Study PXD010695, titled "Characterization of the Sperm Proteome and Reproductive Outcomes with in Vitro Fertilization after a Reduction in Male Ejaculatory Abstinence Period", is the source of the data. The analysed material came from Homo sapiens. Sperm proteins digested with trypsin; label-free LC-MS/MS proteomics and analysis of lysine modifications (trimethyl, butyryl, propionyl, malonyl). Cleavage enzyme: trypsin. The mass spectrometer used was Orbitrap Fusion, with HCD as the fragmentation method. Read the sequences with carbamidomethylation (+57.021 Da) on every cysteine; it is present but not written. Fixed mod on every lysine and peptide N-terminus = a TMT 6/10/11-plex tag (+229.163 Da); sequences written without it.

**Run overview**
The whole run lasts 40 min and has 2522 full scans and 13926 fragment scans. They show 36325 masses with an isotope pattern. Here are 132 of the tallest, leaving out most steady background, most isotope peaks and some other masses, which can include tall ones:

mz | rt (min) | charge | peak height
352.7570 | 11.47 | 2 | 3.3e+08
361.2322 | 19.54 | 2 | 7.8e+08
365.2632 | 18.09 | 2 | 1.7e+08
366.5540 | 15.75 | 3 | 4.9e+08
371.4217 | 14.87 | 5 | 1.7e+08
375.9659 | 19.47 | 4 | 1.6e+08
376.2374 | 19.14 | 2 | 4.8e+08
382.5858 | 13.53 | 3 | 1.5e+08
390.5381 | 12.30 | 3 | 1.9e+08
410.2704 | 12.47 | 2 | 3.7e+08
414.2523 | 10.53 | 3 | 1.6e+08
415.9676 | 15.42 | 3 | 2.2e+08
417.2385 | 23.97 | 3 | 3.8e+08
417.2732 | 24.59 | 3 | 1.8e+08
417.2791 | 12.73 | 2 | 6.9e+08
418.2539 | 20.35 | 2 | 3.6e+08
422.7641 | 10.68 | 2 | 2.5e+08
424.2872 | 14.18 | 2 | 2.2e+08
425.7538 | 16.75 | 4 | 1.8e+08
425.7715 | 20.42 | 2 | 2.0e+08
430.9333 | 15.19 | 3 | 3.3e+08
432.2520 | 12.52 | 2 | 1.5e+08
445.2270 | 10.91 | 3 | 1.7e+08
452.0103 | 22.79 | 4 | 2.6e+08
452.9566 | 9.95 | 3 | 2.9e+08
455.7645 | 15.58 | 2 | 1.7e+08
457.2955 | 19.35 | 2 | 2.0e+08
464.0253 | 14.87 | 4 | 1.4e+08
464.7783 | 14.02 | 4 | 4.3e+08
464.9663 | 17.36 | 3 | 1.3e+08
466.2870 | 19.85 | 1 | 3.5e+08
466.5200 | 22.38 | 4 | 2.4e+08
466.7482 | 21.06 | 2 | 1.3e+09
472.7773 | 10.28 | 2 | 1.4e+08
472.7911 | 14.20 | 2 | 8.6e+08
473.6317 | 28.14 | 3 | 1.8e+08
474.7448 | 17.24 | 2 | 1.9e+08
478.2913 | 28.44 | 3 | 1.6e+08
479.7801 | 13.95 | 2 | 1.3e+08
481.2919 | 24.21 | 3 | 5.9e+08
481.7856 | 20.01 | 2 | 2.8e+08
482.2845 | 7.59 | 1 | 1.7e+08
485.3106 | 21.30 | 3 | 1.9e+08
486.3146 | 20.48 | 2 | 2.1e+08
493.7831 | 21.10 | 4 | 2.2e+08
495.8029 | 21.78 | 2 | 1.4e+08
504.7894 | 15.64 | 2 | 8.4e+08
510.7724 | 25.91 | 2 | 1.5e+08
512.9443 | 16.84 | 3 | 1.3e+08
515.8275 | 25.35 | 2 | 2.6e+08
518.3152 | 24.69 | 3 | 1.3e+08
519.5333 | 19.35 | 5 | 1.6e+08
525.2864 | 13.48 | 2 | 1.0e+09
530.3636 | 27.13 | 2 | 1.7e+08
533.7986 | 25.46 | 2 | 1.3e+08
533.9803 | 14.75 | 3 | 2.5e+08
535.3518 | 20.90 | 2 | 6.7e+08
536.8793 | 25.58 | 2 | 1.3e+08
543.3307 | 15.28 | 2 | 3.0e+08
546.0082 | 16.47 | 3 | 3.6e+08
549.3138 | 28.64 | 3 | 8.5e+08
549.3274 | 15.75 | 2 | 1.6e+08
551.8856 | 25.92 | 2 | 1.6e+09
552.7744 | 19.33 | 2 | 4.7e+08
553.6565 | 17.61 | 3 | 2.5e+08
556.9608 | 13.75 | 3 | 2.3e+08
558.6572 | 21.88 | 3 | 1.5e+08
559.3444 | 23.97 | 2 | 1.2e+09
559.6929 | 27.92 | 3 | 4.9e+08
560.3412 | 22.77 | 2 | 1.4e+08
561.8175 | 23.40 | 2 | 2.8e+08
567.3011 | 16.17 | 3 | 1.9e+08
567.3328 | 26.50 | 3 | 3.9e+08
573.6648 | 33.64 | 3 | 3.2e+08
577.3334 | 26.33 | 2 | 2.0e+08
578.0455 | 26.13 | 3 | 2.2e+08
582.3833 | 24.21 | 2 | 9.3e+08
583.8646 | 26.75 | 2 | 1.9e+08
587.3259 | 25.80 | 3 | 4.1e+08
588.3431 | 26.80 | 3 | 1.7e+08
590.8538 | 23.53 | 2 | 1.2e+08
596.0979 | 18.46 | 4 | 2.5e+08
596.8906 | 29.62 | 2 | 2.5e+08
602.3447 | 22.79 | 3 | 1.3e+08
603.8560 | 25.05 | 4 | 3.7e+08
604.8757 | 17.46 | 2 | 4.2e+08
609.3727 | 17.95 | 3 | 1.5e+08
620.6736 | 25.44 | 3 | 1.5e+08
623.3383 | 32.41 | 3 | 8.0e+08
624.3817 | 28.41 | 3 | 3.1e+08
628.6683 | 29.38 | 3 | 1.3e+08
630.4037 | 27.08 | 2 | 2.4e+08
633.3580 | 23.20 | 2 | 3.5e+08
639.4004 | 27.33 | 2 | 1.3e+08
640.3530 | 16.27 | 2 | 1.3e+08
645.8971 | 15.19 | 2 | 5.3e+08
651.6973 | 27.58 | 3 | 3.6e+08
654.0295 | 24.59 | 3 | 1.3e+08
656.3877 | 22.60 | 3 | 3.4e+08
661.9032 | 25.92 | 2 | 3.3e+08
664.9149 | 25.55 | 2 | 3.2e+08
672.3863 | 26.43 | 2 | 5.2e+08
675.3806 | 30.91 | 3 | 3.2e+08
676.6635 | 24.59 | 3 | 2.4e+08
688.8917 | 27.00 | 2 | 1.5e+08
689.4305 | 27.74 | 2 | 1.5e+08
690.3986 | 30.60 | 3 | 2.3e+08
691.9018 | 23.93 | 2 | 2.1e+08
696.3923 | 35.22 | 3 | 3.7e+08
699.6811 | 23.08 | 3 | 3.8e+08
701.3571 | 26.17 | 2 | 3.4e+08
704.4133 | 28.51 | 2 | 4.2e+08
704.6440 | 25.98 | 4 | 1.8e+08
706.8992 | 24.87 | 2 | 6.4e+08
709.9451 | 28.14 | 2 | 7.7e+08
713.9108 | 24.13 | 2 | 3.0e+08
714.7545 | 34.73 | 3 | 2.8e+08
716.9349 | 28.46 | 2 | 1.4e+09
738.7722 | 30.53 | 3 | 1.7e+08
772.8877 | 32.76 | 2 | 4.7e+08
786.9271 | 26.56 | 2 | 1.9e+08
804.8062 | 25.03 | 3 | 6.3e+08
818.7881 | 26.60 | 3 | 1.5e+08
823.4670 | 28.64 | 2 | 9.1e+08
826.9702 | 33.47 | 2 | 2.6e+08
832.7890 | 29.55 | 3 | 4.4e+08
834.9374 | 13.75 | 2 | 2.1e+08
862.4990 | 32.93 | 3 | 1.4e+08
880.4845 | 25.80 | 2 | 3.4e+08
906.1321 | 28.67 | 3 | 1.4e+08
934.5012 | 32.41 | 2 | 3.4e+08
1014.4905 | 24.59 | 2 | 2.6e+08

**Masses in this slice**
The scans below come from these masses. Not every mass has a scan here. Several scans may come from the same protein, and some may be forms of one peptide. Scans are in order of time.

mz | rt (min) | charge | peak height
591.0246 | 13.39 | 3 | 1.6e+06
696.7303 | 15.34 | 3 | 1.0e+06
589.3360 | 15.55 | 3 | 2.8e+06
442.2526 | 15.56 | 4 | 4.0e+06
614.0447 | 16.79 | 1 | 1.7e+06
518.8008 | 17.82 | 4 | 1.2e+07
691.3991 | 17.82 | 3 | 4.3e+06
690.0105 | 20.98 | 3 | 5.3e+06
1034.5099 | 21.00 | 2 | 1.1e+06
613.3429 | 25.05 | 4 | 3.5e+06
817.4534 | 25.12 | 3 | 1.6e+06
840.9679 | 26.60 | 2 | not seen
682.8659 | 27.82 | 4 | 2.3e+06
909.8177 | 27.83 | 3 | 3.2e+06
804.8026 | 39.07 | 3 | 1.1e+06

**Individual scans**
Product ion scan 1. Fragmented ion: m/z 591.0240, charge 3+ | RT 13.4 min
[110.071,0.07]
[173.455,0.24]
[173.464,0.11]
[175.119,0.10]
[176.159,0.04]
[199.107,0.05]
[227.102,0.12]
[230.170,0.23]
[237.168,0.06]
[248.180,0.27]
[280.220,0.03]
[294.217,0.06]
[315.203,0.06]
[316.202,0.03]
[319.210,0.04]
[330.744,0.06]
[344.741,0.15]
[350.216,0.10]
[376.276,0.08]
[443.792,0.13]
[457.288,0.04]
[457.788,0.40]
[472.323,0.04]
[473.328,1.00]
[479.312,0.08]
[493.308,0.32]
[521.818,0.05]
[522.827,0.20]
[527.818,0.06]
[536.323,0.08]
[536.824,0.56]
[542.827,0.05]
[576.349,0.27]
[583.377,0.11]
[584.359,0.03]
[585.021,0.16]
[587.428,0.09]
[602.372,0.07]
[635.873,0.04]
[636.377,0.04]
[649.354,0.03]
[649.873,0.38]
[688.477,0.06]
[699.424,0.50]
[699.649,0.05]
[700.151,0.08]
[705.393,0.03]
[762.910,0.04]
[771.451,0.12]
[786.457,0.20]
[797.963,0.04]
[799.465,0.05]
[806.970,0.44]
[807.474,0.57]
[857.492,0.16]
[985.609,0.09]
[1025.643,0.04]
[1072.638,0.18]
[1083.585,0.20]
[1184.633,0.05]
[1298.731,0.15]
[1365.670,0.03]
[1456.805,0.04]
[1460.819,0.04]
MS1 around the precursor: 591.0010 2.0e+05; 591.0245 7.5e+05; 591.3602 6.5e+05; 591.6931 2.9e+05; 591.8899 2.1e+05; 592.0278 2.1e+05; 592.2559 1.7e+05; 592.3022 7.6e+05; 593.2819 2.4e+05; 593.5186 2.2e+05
Putative peptide: KTPEASPEPK, 99%
Source protein: 26S proteasome non-ATPase regulatory subunit 1 (PSMD1, Q99460)
What each peak is:
376.28  y1
473.33  y2
237.17  y2(2+)
602.37  y3
699.42  y4
350.22  y4(2+)
786.46  y5
857.49  y6
1083.59  y8
1184.63  y9
587.43  b1
294.22  b1(2+)
688.48  b2
344.74  b2(2+)
457.79  b4(2+)
985.61  b5
493.31  b5(2+)
1072.64  b6
536.82  b6(2+)
1298.73  b8
649.87  b8(2+)
584.36  y3-H2O
527.82  b6-H2O(2+)
576.35  b7-H2O(2+)
585.02  prec-H2O(3+)
199.11  internal TP
227.10  internal PE
230.17  cleaved tag

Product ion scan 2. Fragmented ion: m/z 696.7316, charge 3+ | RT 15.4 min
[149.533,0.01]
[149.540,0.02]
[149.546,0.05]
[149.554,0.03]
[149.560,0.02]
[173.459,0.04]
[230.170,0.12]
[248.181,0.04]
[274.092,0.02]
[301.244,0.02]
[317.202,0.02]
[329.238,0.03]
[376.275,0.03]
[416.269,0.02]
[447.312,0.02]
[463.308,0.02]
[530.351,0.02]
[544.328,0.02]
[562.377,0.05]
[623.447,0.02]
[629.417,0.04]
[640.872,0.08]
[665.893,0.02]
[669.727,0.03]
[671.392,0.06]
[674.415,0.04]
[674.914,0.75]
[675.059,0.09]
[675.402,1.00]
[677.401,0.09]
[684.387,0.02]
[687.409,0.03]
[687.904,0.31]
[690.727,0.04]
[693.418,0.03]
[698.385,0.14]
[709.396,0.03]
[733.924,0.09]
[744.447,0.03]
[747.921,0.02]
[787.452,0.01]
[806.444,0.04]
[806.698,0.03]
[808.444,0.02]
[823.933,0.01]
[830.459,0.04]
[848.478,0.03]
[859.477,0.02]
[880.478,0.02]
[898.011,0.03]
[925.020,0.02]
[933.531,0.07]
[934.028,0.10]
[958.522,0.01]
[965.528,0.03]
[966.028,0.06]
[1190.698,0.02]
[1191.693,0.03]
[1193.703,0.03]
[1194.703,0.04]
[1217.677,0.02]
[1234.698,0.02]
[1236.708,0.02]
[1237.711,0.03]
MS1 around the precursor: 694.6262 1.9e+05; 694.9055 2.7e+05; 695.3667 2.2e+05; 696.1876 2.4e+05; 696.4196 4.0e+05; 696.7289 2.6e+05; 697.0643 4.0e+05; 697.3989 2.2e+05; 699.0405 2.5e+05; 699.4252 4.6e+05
Putative peptide: VINDKHDDVM(ox)AK, 90%
Source protein: 26S proteasome non-ATPase regulatory subunit 1 (PSMD1, Q99460)
What each peak is:
376.28  y1
447.31  y2
693.42  y4
808.44  y5
709.40  y8(2+)
823.93  y10(2+)
880.48  y11(2+)
329.24  b1
671.39  b4
640.87  b7(2+)
698.39  b8(2+)
747.92  b9(2+)
530.35  y3-CH4SO
629.42  y4-CH4SO
675.40  y4-H2O
744.45  y5-CH4SO
859.48  y6-CH4SO
677.40  y8-CH4SO(2+)
848.48  y11-CH4SO(2+)
301.24  a1
690.73  prec-H2O(3+)
230.17  cleaved tag

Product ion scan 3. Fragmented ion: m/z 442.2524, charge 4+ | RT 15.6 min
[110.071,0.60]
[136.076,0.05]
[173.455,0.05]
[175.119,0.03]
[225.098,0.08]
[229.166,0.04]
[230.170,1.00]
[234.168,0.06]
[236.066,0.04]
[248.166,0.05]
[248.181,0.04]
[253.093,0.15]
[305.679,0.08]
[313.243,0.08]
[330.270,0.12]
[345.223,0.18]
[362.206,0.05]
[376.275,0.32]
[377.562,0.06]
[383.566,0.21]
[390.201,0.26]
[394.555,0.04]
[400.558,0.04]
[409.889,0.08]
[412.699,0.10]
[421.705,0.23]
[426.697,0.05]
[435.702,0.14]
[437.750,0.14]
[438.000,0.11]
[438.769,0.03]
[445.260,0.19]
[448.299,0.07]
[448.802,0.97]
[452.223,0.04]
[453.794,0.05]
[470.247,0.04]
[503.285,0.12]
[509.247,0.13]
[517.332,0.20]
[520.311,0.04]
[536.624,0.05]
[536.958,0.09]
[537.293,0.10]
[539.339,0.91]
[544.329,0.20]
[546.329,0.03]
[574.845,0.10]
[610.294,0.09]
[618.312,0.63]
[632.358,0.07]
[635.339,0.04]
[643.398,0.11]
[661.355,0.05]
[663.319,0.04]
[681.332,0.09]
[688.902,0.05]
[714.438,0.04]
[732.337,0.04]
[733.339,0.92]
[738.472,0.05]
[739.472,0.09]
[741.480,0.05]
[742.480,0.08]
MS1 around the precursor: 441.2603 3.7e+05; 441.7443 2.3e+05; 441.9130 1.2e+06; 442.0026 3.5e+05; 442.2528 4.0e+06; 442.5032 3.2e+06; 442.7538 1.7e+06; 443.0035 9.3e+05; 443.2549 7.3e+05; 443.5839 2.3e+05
Putative peptide: CLDDHKYK, 99%
Source protein: 26S proteasome non-ATPase regulatory subunit 1 (PSMD1, Q99460)
What each peak is:
376.28  y1
539.34  y2
448.80  y3(2+)
517.33  y4(2+)
345.22  y4(3+)
574.85  y5(2+)
383.57  y5(3+)
632.36  y6(2+)
688.90  y7(2+)
390.20  b1
503.29  b2
618.31  b3
733.34  b4
435.70  b5(2+)
409.89  b6(3+)
426.70  b5-H2O(2+)
362.21  a1
437.75  prec-H2O(4+)
438.00  prec-NH3(4+)
225.10  internal DH-CO
253.09  internal DH
110.07  imm H
136.08  imm Y
230.17  cleaved tag
Apparently also in the isolation window: NTVVATGGYGR [z=3] - y1 175.12, b2 445.26, y4 452.22, y5 509.25, b3 544.33, y6 610.29, b4 643.40, y7 681.33, b5 714.44

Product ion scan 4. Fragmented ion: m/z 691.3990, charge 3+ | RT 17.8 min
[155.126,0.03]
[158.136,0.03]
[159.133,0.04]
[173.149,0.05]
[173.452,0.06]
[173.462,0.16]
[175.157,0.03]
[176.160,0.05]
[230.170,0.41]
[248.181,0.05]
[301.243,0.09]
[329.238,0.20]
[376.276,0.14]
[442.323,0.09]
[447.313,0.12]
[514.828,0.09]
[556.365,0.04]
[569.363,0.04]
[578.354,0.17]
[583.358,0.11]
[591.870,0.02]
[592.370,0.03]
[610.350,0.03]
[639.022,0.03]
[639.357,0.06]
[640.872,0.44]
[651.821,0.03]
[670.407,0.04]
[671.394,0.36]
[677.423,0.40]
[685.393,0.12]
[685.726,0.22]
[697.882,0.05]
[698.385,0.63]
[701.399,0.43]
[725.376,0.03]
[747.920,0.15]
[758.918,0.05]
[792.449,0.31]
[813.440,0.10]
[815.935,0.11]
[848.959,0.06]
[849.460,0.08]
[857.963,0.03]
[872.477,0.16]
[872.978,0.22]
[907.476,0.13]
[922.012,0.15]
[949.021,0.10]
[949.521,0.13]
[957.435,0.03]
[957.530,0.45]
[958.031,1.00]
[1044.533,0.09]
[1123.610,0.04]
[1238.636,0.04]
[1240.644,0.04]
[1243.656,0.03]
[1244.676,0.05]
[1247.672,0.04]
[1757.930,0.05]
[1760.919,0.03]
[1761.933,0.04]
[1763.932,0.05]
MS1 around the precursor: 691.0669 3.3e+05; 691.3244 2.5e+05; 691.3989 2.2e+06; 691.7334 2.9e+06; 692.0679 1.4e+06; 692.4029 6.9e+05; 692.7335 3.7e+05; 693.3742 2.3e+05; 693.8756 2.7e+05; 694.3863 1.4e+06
Against scan 2, the neutral mass is about 16.00 Da lighter. Shared peaks include that scan's b1, b4, b7(2+), b8(2+), b9(2+), y1 and y2. Shifted by that mass, divided by the ion's charge: that scan's y4 to 677.42, y5 to 792.45, y8(2+) to 701.40, y10(2+) to 815.94, y11(2+) to 872.48.
Putative peptide: VINDKHDDVMAK, 99%
Source protein: 26S proteasome non-ATPase regulatory subunit 1 (PSMD1, Q99460)
What each peak is:
376.28  y1
447.31  y2
578.35  y3
677.42  y4
792.45  y5
907.48  y6
1044.53  y7
701.40  y8(2+)
758.92  y9(2+)
815.94  y10(2+)
872.48  y11(2+)
329.24  b1
442.32  b2
556.37  b3
671.39  b4
514.83  b5(2+)
583.36  b6(2+)
640.87  b7(2+)
698.39  b8(2+)
747.92  b9(2+)
813.44  b10(2+)
848.96  b11(2+)
301.24  a1
685.39  prec-H2O(3+)
685.73  prec-NH3(3+)
610.35  internal DKH
725.38  internal DKHD
230.17  cleaved tag
849.46  b11(2+) iso1
872.98  y11(2+) iso1

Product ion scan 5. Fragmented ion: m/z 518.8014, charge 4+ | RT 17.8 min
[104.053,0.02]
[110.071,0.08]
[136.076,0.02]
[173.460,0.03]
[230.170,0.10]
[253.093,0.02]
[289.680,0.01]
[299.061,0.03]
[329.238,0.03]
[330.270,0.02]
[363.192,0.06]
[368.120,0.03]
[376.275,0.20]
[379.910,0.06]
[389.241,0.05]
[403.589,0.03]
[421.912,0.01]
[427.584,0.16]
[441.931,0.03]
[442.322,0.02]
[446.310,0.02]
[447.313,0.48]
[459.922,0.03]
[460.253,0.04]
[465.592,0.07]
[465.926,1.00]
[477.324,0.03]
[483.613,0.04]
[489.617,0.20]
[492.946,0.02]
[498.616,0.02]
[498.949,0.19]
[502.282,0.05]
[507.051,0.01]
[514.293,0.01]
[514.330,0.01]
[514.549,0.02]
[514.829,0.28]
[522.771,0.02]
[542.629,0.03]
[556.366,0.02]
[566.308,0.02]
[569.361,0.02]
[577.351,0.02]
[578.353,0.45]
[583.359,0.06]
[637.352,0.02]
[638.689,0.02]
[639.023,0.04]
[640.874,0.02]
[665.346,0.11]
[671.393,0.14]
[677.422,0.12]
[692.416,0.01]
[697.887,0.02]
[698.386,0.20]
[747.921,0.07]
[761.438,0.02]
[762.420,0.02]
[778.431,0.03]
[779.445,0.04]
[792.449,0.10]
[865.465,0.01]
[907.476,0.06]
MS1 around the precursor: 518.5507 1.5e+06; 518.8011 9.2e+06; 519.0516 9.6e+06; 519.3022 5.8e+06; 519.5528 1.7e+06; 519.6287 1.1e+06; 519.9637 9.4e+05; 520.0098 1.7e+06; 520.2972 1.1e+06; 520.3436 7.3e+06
Same neutral mass as scan 4, at another charge and at about the same time. Shared peaks include that scan's b8(2+), b9(2+), y1, y2, y3, y4, y5 and y6.
Putative peptide: VINDKHDDVMAK, 99%
Source protein: 26S proteasome non-ATPase regulatory subunit 1 (PSMD1, Q99460)
What each peak is:
376.28  y1
447.31  y2
578.35  y3
289.68  y3(2+)
677.42  y4
792.45  y5
907.48  y6
522.77  y7(2+)
329.24  b1
442.32  b2
556.37  b3
671.39  b4
514.83  b5(2+)
583.36  b6(2+)
389.24  b6(3+)
640.87  b7(2+)
427.58  b7(3+)
698.39  b8(2+)
465.93  b8(3+)
747.92  b9(2+)
498.95  b9(3+)
542.63  b10(3+)
566.31  b11(3+)
514.29  prec-H2O(4+)
514.55  prec-NH3(4+)
253.09  internal HD
368.12  internal HDD
104.05  imm M
110.07  imm H
230.17  cleaved tag

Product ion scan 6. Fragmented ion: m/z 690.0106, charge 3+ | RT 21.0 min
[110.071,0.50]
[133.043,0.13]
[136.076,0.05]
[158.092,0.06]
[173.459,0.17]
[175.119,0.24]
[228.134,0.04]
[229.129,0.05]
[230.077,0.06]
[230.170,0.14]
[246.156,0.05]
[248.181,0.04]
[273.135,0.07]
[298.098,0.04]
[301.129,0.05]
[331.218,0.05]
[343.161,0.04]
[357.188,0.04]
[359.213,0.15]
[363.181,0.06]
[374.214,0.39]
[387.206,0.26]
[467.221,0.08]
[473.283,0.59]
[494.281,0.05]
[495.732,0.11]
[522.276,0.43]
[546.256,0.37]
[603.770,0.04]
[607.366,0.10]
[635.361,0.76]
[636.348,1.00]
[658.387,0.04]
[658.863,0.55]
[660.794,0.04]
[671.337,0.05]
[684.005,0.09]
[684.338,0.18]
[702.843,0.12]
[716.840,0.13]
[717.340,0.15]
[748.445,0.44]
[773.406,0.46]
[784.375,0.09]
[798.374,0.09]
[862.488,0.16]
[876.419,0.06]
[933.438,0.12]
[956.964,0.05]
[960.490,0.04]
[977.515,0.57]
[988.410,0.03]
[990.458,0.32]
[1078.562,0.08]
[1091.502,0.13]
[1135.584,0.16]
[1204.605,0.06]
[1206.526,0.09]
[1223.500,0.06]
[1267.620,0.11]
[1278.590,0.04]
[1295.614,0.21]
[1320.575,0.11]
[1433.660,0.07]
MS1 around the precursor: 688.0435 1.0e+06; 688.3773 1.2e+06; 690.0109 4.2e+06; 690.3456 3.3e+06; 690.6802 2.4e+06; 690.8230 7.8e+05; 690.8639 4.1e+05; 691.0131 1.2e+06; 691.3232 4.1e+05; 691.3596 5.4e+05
Putative peptide: EYILNDTGCHYVGAAR, 99%
Source protein: Protein-glutamine gamma-glutamyltransferase 4 (TGM4, P49221)
What each peak is:
175.12  y1
246.16  y2
374.21  y4
473.28  y5
636.35  y6
773.41  y7
387.21  y7(2+)
933.44  y8
467.22  y8(2+)
990.46  y9
495.73  y9(2+)
1091.50  y10
546.26  y10(2+)
1206.53  y11
603.77  y11(2+)
1320.58  y12
660.79  y12(2+)
1433.66  y13
717.34  y13(2+)
359.21  b1
522.28  b2
635.36  b3
748.45  b4
862.49  b5
977.52  b6
1078.56  b7
1135.58  b8
1295.61  b9
716.84  b10(2+)
798.37  b11(2+)
876.42  b13(2+)
158.09  y1-NH3
229.13  y2-NH3
357.19  y4-NH3
960.49  b6-NH3
1278.59  b9-NH3
331.22  a1
494.28  a2
607.37  a3
1267.62  a9
684.01  prec-H2O(3+)
684.34  prec-NH3(3+)
228.13  internal LN
230.08  internal ND
273.14  internal HY-CO
298.10  internal CH
301.13  internal HY
343.16  internal LND
110.07  imm H
133.04  imm C(cam)
136.08  imm Y
230.17  cleaved tag

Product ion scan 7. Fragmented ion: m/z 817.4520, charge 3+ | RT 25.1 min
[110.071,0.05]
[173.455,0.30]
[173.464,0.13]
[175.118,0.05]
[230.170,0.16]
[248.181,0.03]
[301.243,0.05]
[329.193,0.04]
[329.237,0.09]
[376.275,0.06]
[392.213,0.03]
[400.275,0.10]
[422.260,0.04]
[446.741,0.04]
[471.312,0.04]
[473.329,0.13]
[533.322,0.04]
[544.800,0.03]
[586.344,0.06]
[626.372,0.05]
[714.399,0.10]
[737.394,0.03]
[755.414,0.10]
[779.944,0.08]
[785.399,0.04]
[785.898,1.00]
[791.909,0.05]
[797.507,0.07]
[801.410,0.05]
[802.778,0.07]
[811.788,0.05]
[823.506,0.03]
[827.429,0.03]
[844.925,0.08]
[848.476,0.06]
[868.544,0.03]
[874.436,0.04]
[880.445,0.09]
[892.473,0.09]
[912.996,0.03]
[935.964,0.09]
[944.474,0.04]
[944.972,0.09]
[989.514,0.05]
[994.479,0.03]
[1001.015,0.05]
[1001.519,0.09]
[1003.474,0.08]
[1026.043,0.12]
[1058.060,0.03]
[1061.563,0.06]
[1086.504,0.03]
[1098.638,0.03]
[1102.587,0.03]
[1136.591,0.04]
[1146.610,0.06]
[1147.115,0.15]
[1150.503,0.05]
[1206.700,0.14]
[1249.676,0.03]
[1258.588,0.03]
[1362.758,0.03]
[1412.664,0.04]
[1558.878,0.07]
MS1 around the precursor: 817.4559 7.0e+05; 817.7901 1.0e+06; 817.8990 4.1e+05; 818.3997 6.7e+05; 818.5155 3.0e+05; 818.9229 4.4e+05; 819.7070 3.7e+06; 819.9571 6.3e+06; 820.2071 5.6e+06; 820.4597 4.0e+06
Putative peptide: VAPEEHPVLLTEAPLNPK with a calcium ion in place of two protons (+37.947 Da); the site is not settled, 90%
Source protein: Actin, cytoplasmic 1 (ACTB, P60709) (or a close relative)
What each peak is:
376.28  y1
473.33  y2
797.51  y5
868.54  y6
1136.59  y8
1249.68  y9
1362.76  y10
1558.88  y12
779.94  y12(2+)
848.48  y13(2+)
913.00  y14(2+)
1026.04  y16(2+)
1061.56  y17(2+)
329.24  b1
400.28  b2
626.37  b4
755.41  b5
892.47  b6
446.74  b6(2+)
989.51  b7
544.80  b8(2+)
791.91  b12(2+)
827.43  b13(2+)
737.39  b5-H2O
301.24  a1
811.79  prec-NH3(3+)
110.07  imm H
230.17  cleaved tag

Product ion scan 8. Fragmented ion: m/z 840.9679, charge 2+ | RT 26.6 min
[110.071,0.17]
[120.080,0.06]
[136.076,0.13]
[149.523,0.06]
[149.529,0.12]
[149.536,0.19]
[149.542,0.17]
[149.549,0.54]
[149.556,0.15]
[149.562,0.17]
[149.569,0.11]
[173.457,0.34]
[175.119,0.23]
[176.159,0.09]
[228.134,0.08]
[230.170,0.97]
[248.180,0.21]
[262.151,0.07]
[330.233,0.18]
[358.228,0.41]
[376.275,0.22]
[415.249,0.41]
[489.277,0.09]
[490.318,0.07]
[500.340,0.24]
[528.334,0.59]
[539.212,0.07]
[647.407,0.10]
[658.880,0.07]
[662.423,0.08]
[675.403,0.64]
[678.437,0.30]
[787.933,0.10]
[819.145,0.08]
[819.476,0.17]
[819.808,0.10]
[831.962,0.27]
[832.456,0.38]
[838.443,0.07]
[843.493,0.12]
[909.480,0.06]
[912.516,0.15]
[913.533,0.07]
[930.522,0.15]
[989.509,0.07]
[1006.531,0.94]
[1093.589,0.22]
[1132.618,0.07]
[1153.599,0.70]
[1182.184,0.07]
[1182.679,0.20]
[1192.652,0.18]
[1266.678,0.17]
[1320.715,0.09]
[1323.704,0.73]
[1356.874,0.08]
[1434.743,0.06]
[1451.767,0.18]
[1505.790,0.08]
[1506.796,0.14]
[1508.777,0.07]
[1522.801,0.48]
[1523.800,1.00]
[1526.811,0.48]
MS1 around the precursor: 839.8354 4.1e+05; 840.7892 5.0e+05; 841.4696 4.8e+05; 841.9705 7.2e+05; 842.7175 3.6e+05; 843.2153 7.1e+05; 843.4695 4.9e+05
Putative peptide: QGIFPASYVQVSR, 99%
Source protein: Vinexin (SORBS3, O60504)
What each peak is:
175.12  y1
262.15  y2
489.28  y4
838.44  y7
909.48  y8
1006.53  y9
1153.60  y10
1266.68  y11
1323.70  y12
358.23  b1
415.25  b2
528.33  b3
675.40  b4
843.49  b6
930.52  b7
1093.59  b8
1192.65  b9
1320.72  b10
989.51  y9-NH3
912.52  b7-H2O
330.23  a1
500.34  a3
647.41  a4
831.96  prec-H2O(2+)
832.46  prec-NH3(2+)
228.13  internal VQ
120.08  imm F
136.08  imm Y
230.17  cleaved tag

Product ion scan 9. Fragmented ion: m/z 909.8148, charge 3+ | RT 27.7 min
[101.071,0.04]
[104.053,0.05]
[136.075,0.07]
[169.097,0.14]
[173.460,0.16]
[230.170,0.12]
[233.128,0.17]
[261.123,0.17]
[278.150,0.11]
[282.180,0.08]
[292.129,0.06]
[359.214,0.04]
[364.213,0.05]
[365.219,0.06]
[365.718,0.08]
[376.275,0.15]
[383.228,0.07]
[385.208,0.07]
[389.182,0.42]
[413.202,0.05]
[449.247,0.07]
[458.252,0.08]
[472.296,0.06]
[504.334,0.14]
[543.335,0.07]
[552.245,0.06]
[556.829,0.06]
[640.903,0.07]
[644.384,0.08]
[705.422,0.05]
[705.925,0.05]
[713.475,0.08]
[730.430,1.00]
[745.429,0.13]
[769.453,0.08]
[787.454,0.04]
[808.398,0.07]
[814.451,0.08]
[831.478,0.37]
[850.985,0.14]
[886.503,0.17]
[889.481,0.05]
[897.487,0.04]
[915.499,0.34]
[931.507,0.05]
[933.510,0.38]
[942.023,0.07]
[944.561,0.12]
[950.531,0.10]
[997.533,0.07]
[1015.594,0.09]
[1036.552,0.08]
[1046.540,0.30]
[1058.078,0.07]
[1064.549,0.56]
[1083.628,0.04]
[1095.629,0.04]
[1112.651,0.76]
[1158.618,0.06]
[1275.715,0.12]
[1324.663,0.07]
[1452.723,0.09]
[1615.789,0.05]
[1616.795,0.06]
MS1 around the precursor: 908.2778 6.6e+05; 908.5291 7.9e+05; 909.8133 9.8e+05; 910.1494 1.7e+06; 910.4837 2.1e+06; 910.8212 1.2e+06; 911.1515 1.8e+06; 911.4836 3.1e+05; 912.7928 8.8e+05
Putative peptide: ELATTSTMPYQYPALTPEQK, 99%
Source protein: Isoform 2 of Fructose-bisphosphate aldolase A (ALDOA, P04075-2)
What each peak is:
376.28  y1
504.33  y2
730.43  y4
365.72  y4(2+)
831.48  y5
944.56  y6
1015.59  y7
1112.65  y8
556.83  y8(2+)
1275.72  y9
359.21  b1
472.30  b2
543.34  b3
644.38  b4
745.43  b5
933.51  b7
1064.55  b8
1324.66  b10
1452.72  b11
1615.79  b12
1095.63  y8-NH3
814.45  b6-H2O
915.50  b7-H2O
1046.54  b8-H2O
1036.55  a8
169.10  internal PA
233.13  internal PY-CO
261.12  internal PY
282.18  internal PAL
292.13  internal YQ
383.23  internal PALT
389.18  internal PYQ
552.25  internal PYQY
101.07  imm Q
104.05  imm M
136.08  imm Y
230.17  cleaved tag
1616.80  b12 iso1

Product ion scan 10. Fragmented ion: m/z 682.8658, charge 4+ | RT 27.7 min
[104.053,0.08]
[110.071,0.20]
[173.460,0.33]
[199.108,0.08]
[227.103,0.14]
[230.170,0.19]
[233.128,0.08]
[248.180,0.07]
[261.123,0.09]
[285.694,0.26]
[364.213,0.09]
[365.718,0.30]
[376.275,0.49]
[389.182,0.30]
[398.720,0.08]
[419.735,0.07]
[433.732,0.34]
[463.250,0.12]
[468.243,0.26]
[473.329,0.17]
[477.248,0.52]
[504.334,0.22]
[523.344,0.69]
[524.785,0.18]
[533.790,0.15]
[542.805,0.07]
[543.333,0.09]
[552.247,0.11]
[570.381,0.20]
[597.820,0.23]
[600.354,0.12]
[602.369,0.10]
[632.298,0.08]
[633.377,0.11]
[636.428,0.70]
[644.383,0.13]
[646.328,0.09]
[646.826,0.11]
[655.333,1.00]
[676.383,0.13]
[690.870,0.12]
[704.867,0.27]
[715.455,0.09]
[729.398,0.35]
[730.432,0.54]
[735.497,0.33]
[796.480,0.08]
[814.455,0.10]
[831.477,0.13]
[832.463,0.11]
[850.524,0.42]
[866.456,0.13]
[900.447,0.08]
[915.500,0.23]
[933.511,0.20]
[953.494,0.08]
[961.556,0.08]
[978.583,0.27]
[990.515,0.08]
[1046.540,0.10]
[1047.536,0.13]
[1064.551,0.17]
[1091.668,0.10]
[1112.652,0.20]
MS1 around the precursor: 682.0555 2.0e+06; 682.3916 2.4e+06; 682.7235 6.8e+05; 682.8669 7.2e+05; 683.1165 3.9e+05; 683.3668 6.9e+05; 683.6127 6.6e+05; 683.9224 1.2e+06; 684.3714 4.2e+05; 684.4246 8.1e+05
Putative peptide: ELATTSTMPYQYPALTPEQK isolated at M+1, 99%
Source protein: Isoform 2 of Fructose-bisphosphate aldolase A (ALDOA, P04075-2)
What each peak is:
376.28  y1
504.33  y2
633.38  y3
730.43  y4
365.72  y4(2+)
831.48  y5
1112.65  y8
543.33  b3
644.38  b4
832.46  b6
933.51  b7
1064.55  b8
814.46  b6-H2O
915.50  b7-H2O
1046.54  b8-H2O
389.18  internal PYQ
552.25  internal PYQY
104.05  imm M
230.17  cleaved tag
1047.54  b8-H2O iso1

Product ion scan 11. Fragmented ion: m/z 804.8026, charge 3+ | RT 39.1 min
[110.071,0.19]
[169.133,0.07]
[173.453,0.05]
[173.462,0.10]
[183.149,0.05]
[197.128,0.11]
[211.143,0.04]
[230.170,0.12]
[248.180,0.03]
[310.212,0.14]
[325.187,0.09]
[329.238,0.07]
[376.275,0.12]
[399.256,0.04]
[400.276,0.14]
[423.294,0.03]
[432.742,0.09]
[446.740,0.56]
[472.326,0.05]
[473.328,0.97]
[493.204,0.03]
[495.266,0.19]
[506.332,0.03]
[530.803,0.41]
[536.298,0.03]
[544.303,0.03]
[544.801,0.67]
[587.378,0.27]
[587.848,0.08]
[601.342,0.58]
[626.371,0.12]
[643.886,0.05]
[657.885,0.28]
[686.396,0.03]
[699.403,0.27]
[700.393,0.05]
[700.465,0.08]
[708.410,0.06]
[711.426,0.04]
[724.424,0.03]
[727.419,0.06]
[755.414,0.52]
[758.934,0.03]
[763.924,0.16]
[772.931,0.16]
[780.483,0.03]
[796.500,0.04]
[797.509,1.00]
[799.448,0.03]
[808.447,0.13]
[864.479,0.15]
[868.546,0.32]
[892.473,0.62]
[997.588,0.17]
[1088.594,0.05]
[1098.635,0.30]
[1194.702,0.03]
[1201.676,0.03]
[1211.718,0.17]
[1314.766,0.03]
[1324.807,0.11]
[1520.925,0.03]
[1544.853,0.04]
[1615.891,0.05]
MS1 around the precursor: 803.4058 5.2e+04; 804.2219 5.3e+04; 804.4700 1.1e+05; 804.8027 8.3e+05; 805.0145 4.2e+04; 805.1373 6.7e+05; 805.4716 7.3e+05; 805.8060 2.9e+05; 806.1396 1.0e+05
Relative to scan 7, the neutral mass is about 37.95 Da lighter. The peaks in common include that scan's b5, b6, b6(2+), b8(2+), y1, y2, y5 and y6. Shifted by that mass, divided by the ion's charge: that scan's b12(2+) to 772.93, b13(2+) to 808.45, y8 to 1098.64, y9 to 1211.72, y10 to 1324.81.
Putative peptide: VAPEEHPVLLTEAPLNPK, 99%
Source protein: Actin, cytoplasmic 1 (ACTB, P60709) (or a close relative)
What each peak is:
376.28  y1
473.33  y2
587.38  y3
797.51  y5
399.26  y5(2+)
868.55  y6
997.59  y7
1098.64  y8
1211.72  y9
1324.81  y10
1520.93  y12
329.24  b1
400.28  b2
626.37  b4
755.41  b5
892.47  b6
446.74  b6(2+)
495.27  b7(2+)
1088.59  b8
544.80  b8(2+)
1201.68  b9
601.34  b9(2+)
1314.77  b10
657.89  b10(2+)
708.41  b11(2+)
1544.85  b12
772.93  b12(2+)
1615.89  b13
808.45  b13(2+)
780.48  y5-NH3
1194.70  y9-NH3
699.40  b11-H2O(2+)
763.92  b12-H2O(2+)
799.45  b13-H2O(2+)
727.42  a5
864.48  a6
169.13  internal PV-CO
183.15  internal PL-CO
197.13  internal PV
211.14  internal PL
310.21  internal PVL
325.19  internal PLN
423.29  internal PVLL
493.20  internal PEEH
110.07  imm H
230.17  cleaved tag

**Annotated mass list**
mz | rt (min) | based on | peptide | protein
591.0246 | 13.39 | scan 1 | KTPEASPEPK | PSMD1
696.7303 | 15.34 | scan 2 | VINDKHDDVM(ox)AK | PSMD1
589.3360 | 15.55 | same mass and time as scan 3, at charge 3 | CLDDHKYK | PSMD1
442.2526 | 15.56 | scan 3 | CLDDHKYK | PSMD1
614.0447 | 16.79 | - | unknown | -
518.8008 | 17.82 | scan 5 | VINDKHDDVMAK | PSMD1
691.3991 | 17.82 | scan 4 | VINDKHDDVMAK | PSMD1
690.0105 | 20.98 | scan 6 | EYILNDTGCHYVGAAR | TGM4
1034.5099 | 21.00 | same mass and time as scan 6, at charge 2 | EYILNDTGCHYVGAAR | TGM4
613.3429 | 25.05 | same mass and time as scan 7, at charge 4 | VAPEEHPVLLTEAPLNPK, carrying a calcium ion in place of two protons (+37.947 Da) at an undetermined site | ACTB (or a close relative)
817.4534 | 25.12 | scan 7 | VAPEEHPVLLTEAPLNPK plus a calcium ion in place of two protons (+37.947 Da), site not determined | ACTB (or a close relative)
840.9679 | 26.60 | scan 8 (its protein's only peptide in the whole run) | QGIFPASYVQVSR | SORBS3 (rests on one peptide)
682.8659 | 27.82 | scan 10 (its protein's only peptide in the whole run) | ELATTSTMPYQYPALTPEQK isolated at M+1 | ALDOA (rests on one peptide)
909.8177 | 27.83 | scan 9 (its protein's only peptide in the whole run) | ELATTSTMPYQYPALTPEQK | ALDOA (rests on one peptide)
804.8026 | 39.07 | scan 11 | VAPEEHPVLLTEAPLNPK | ACTB (or a close relative)

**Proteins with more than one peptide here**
- Scans 1, 2, 3, 4 and 5: 3 peptides of 26S proteasome non-ATPase regulatory subunit 1 (PSMD1, Q99460). These scans cover residues 141-148, 310-319 and 716-727 of its 953 residues.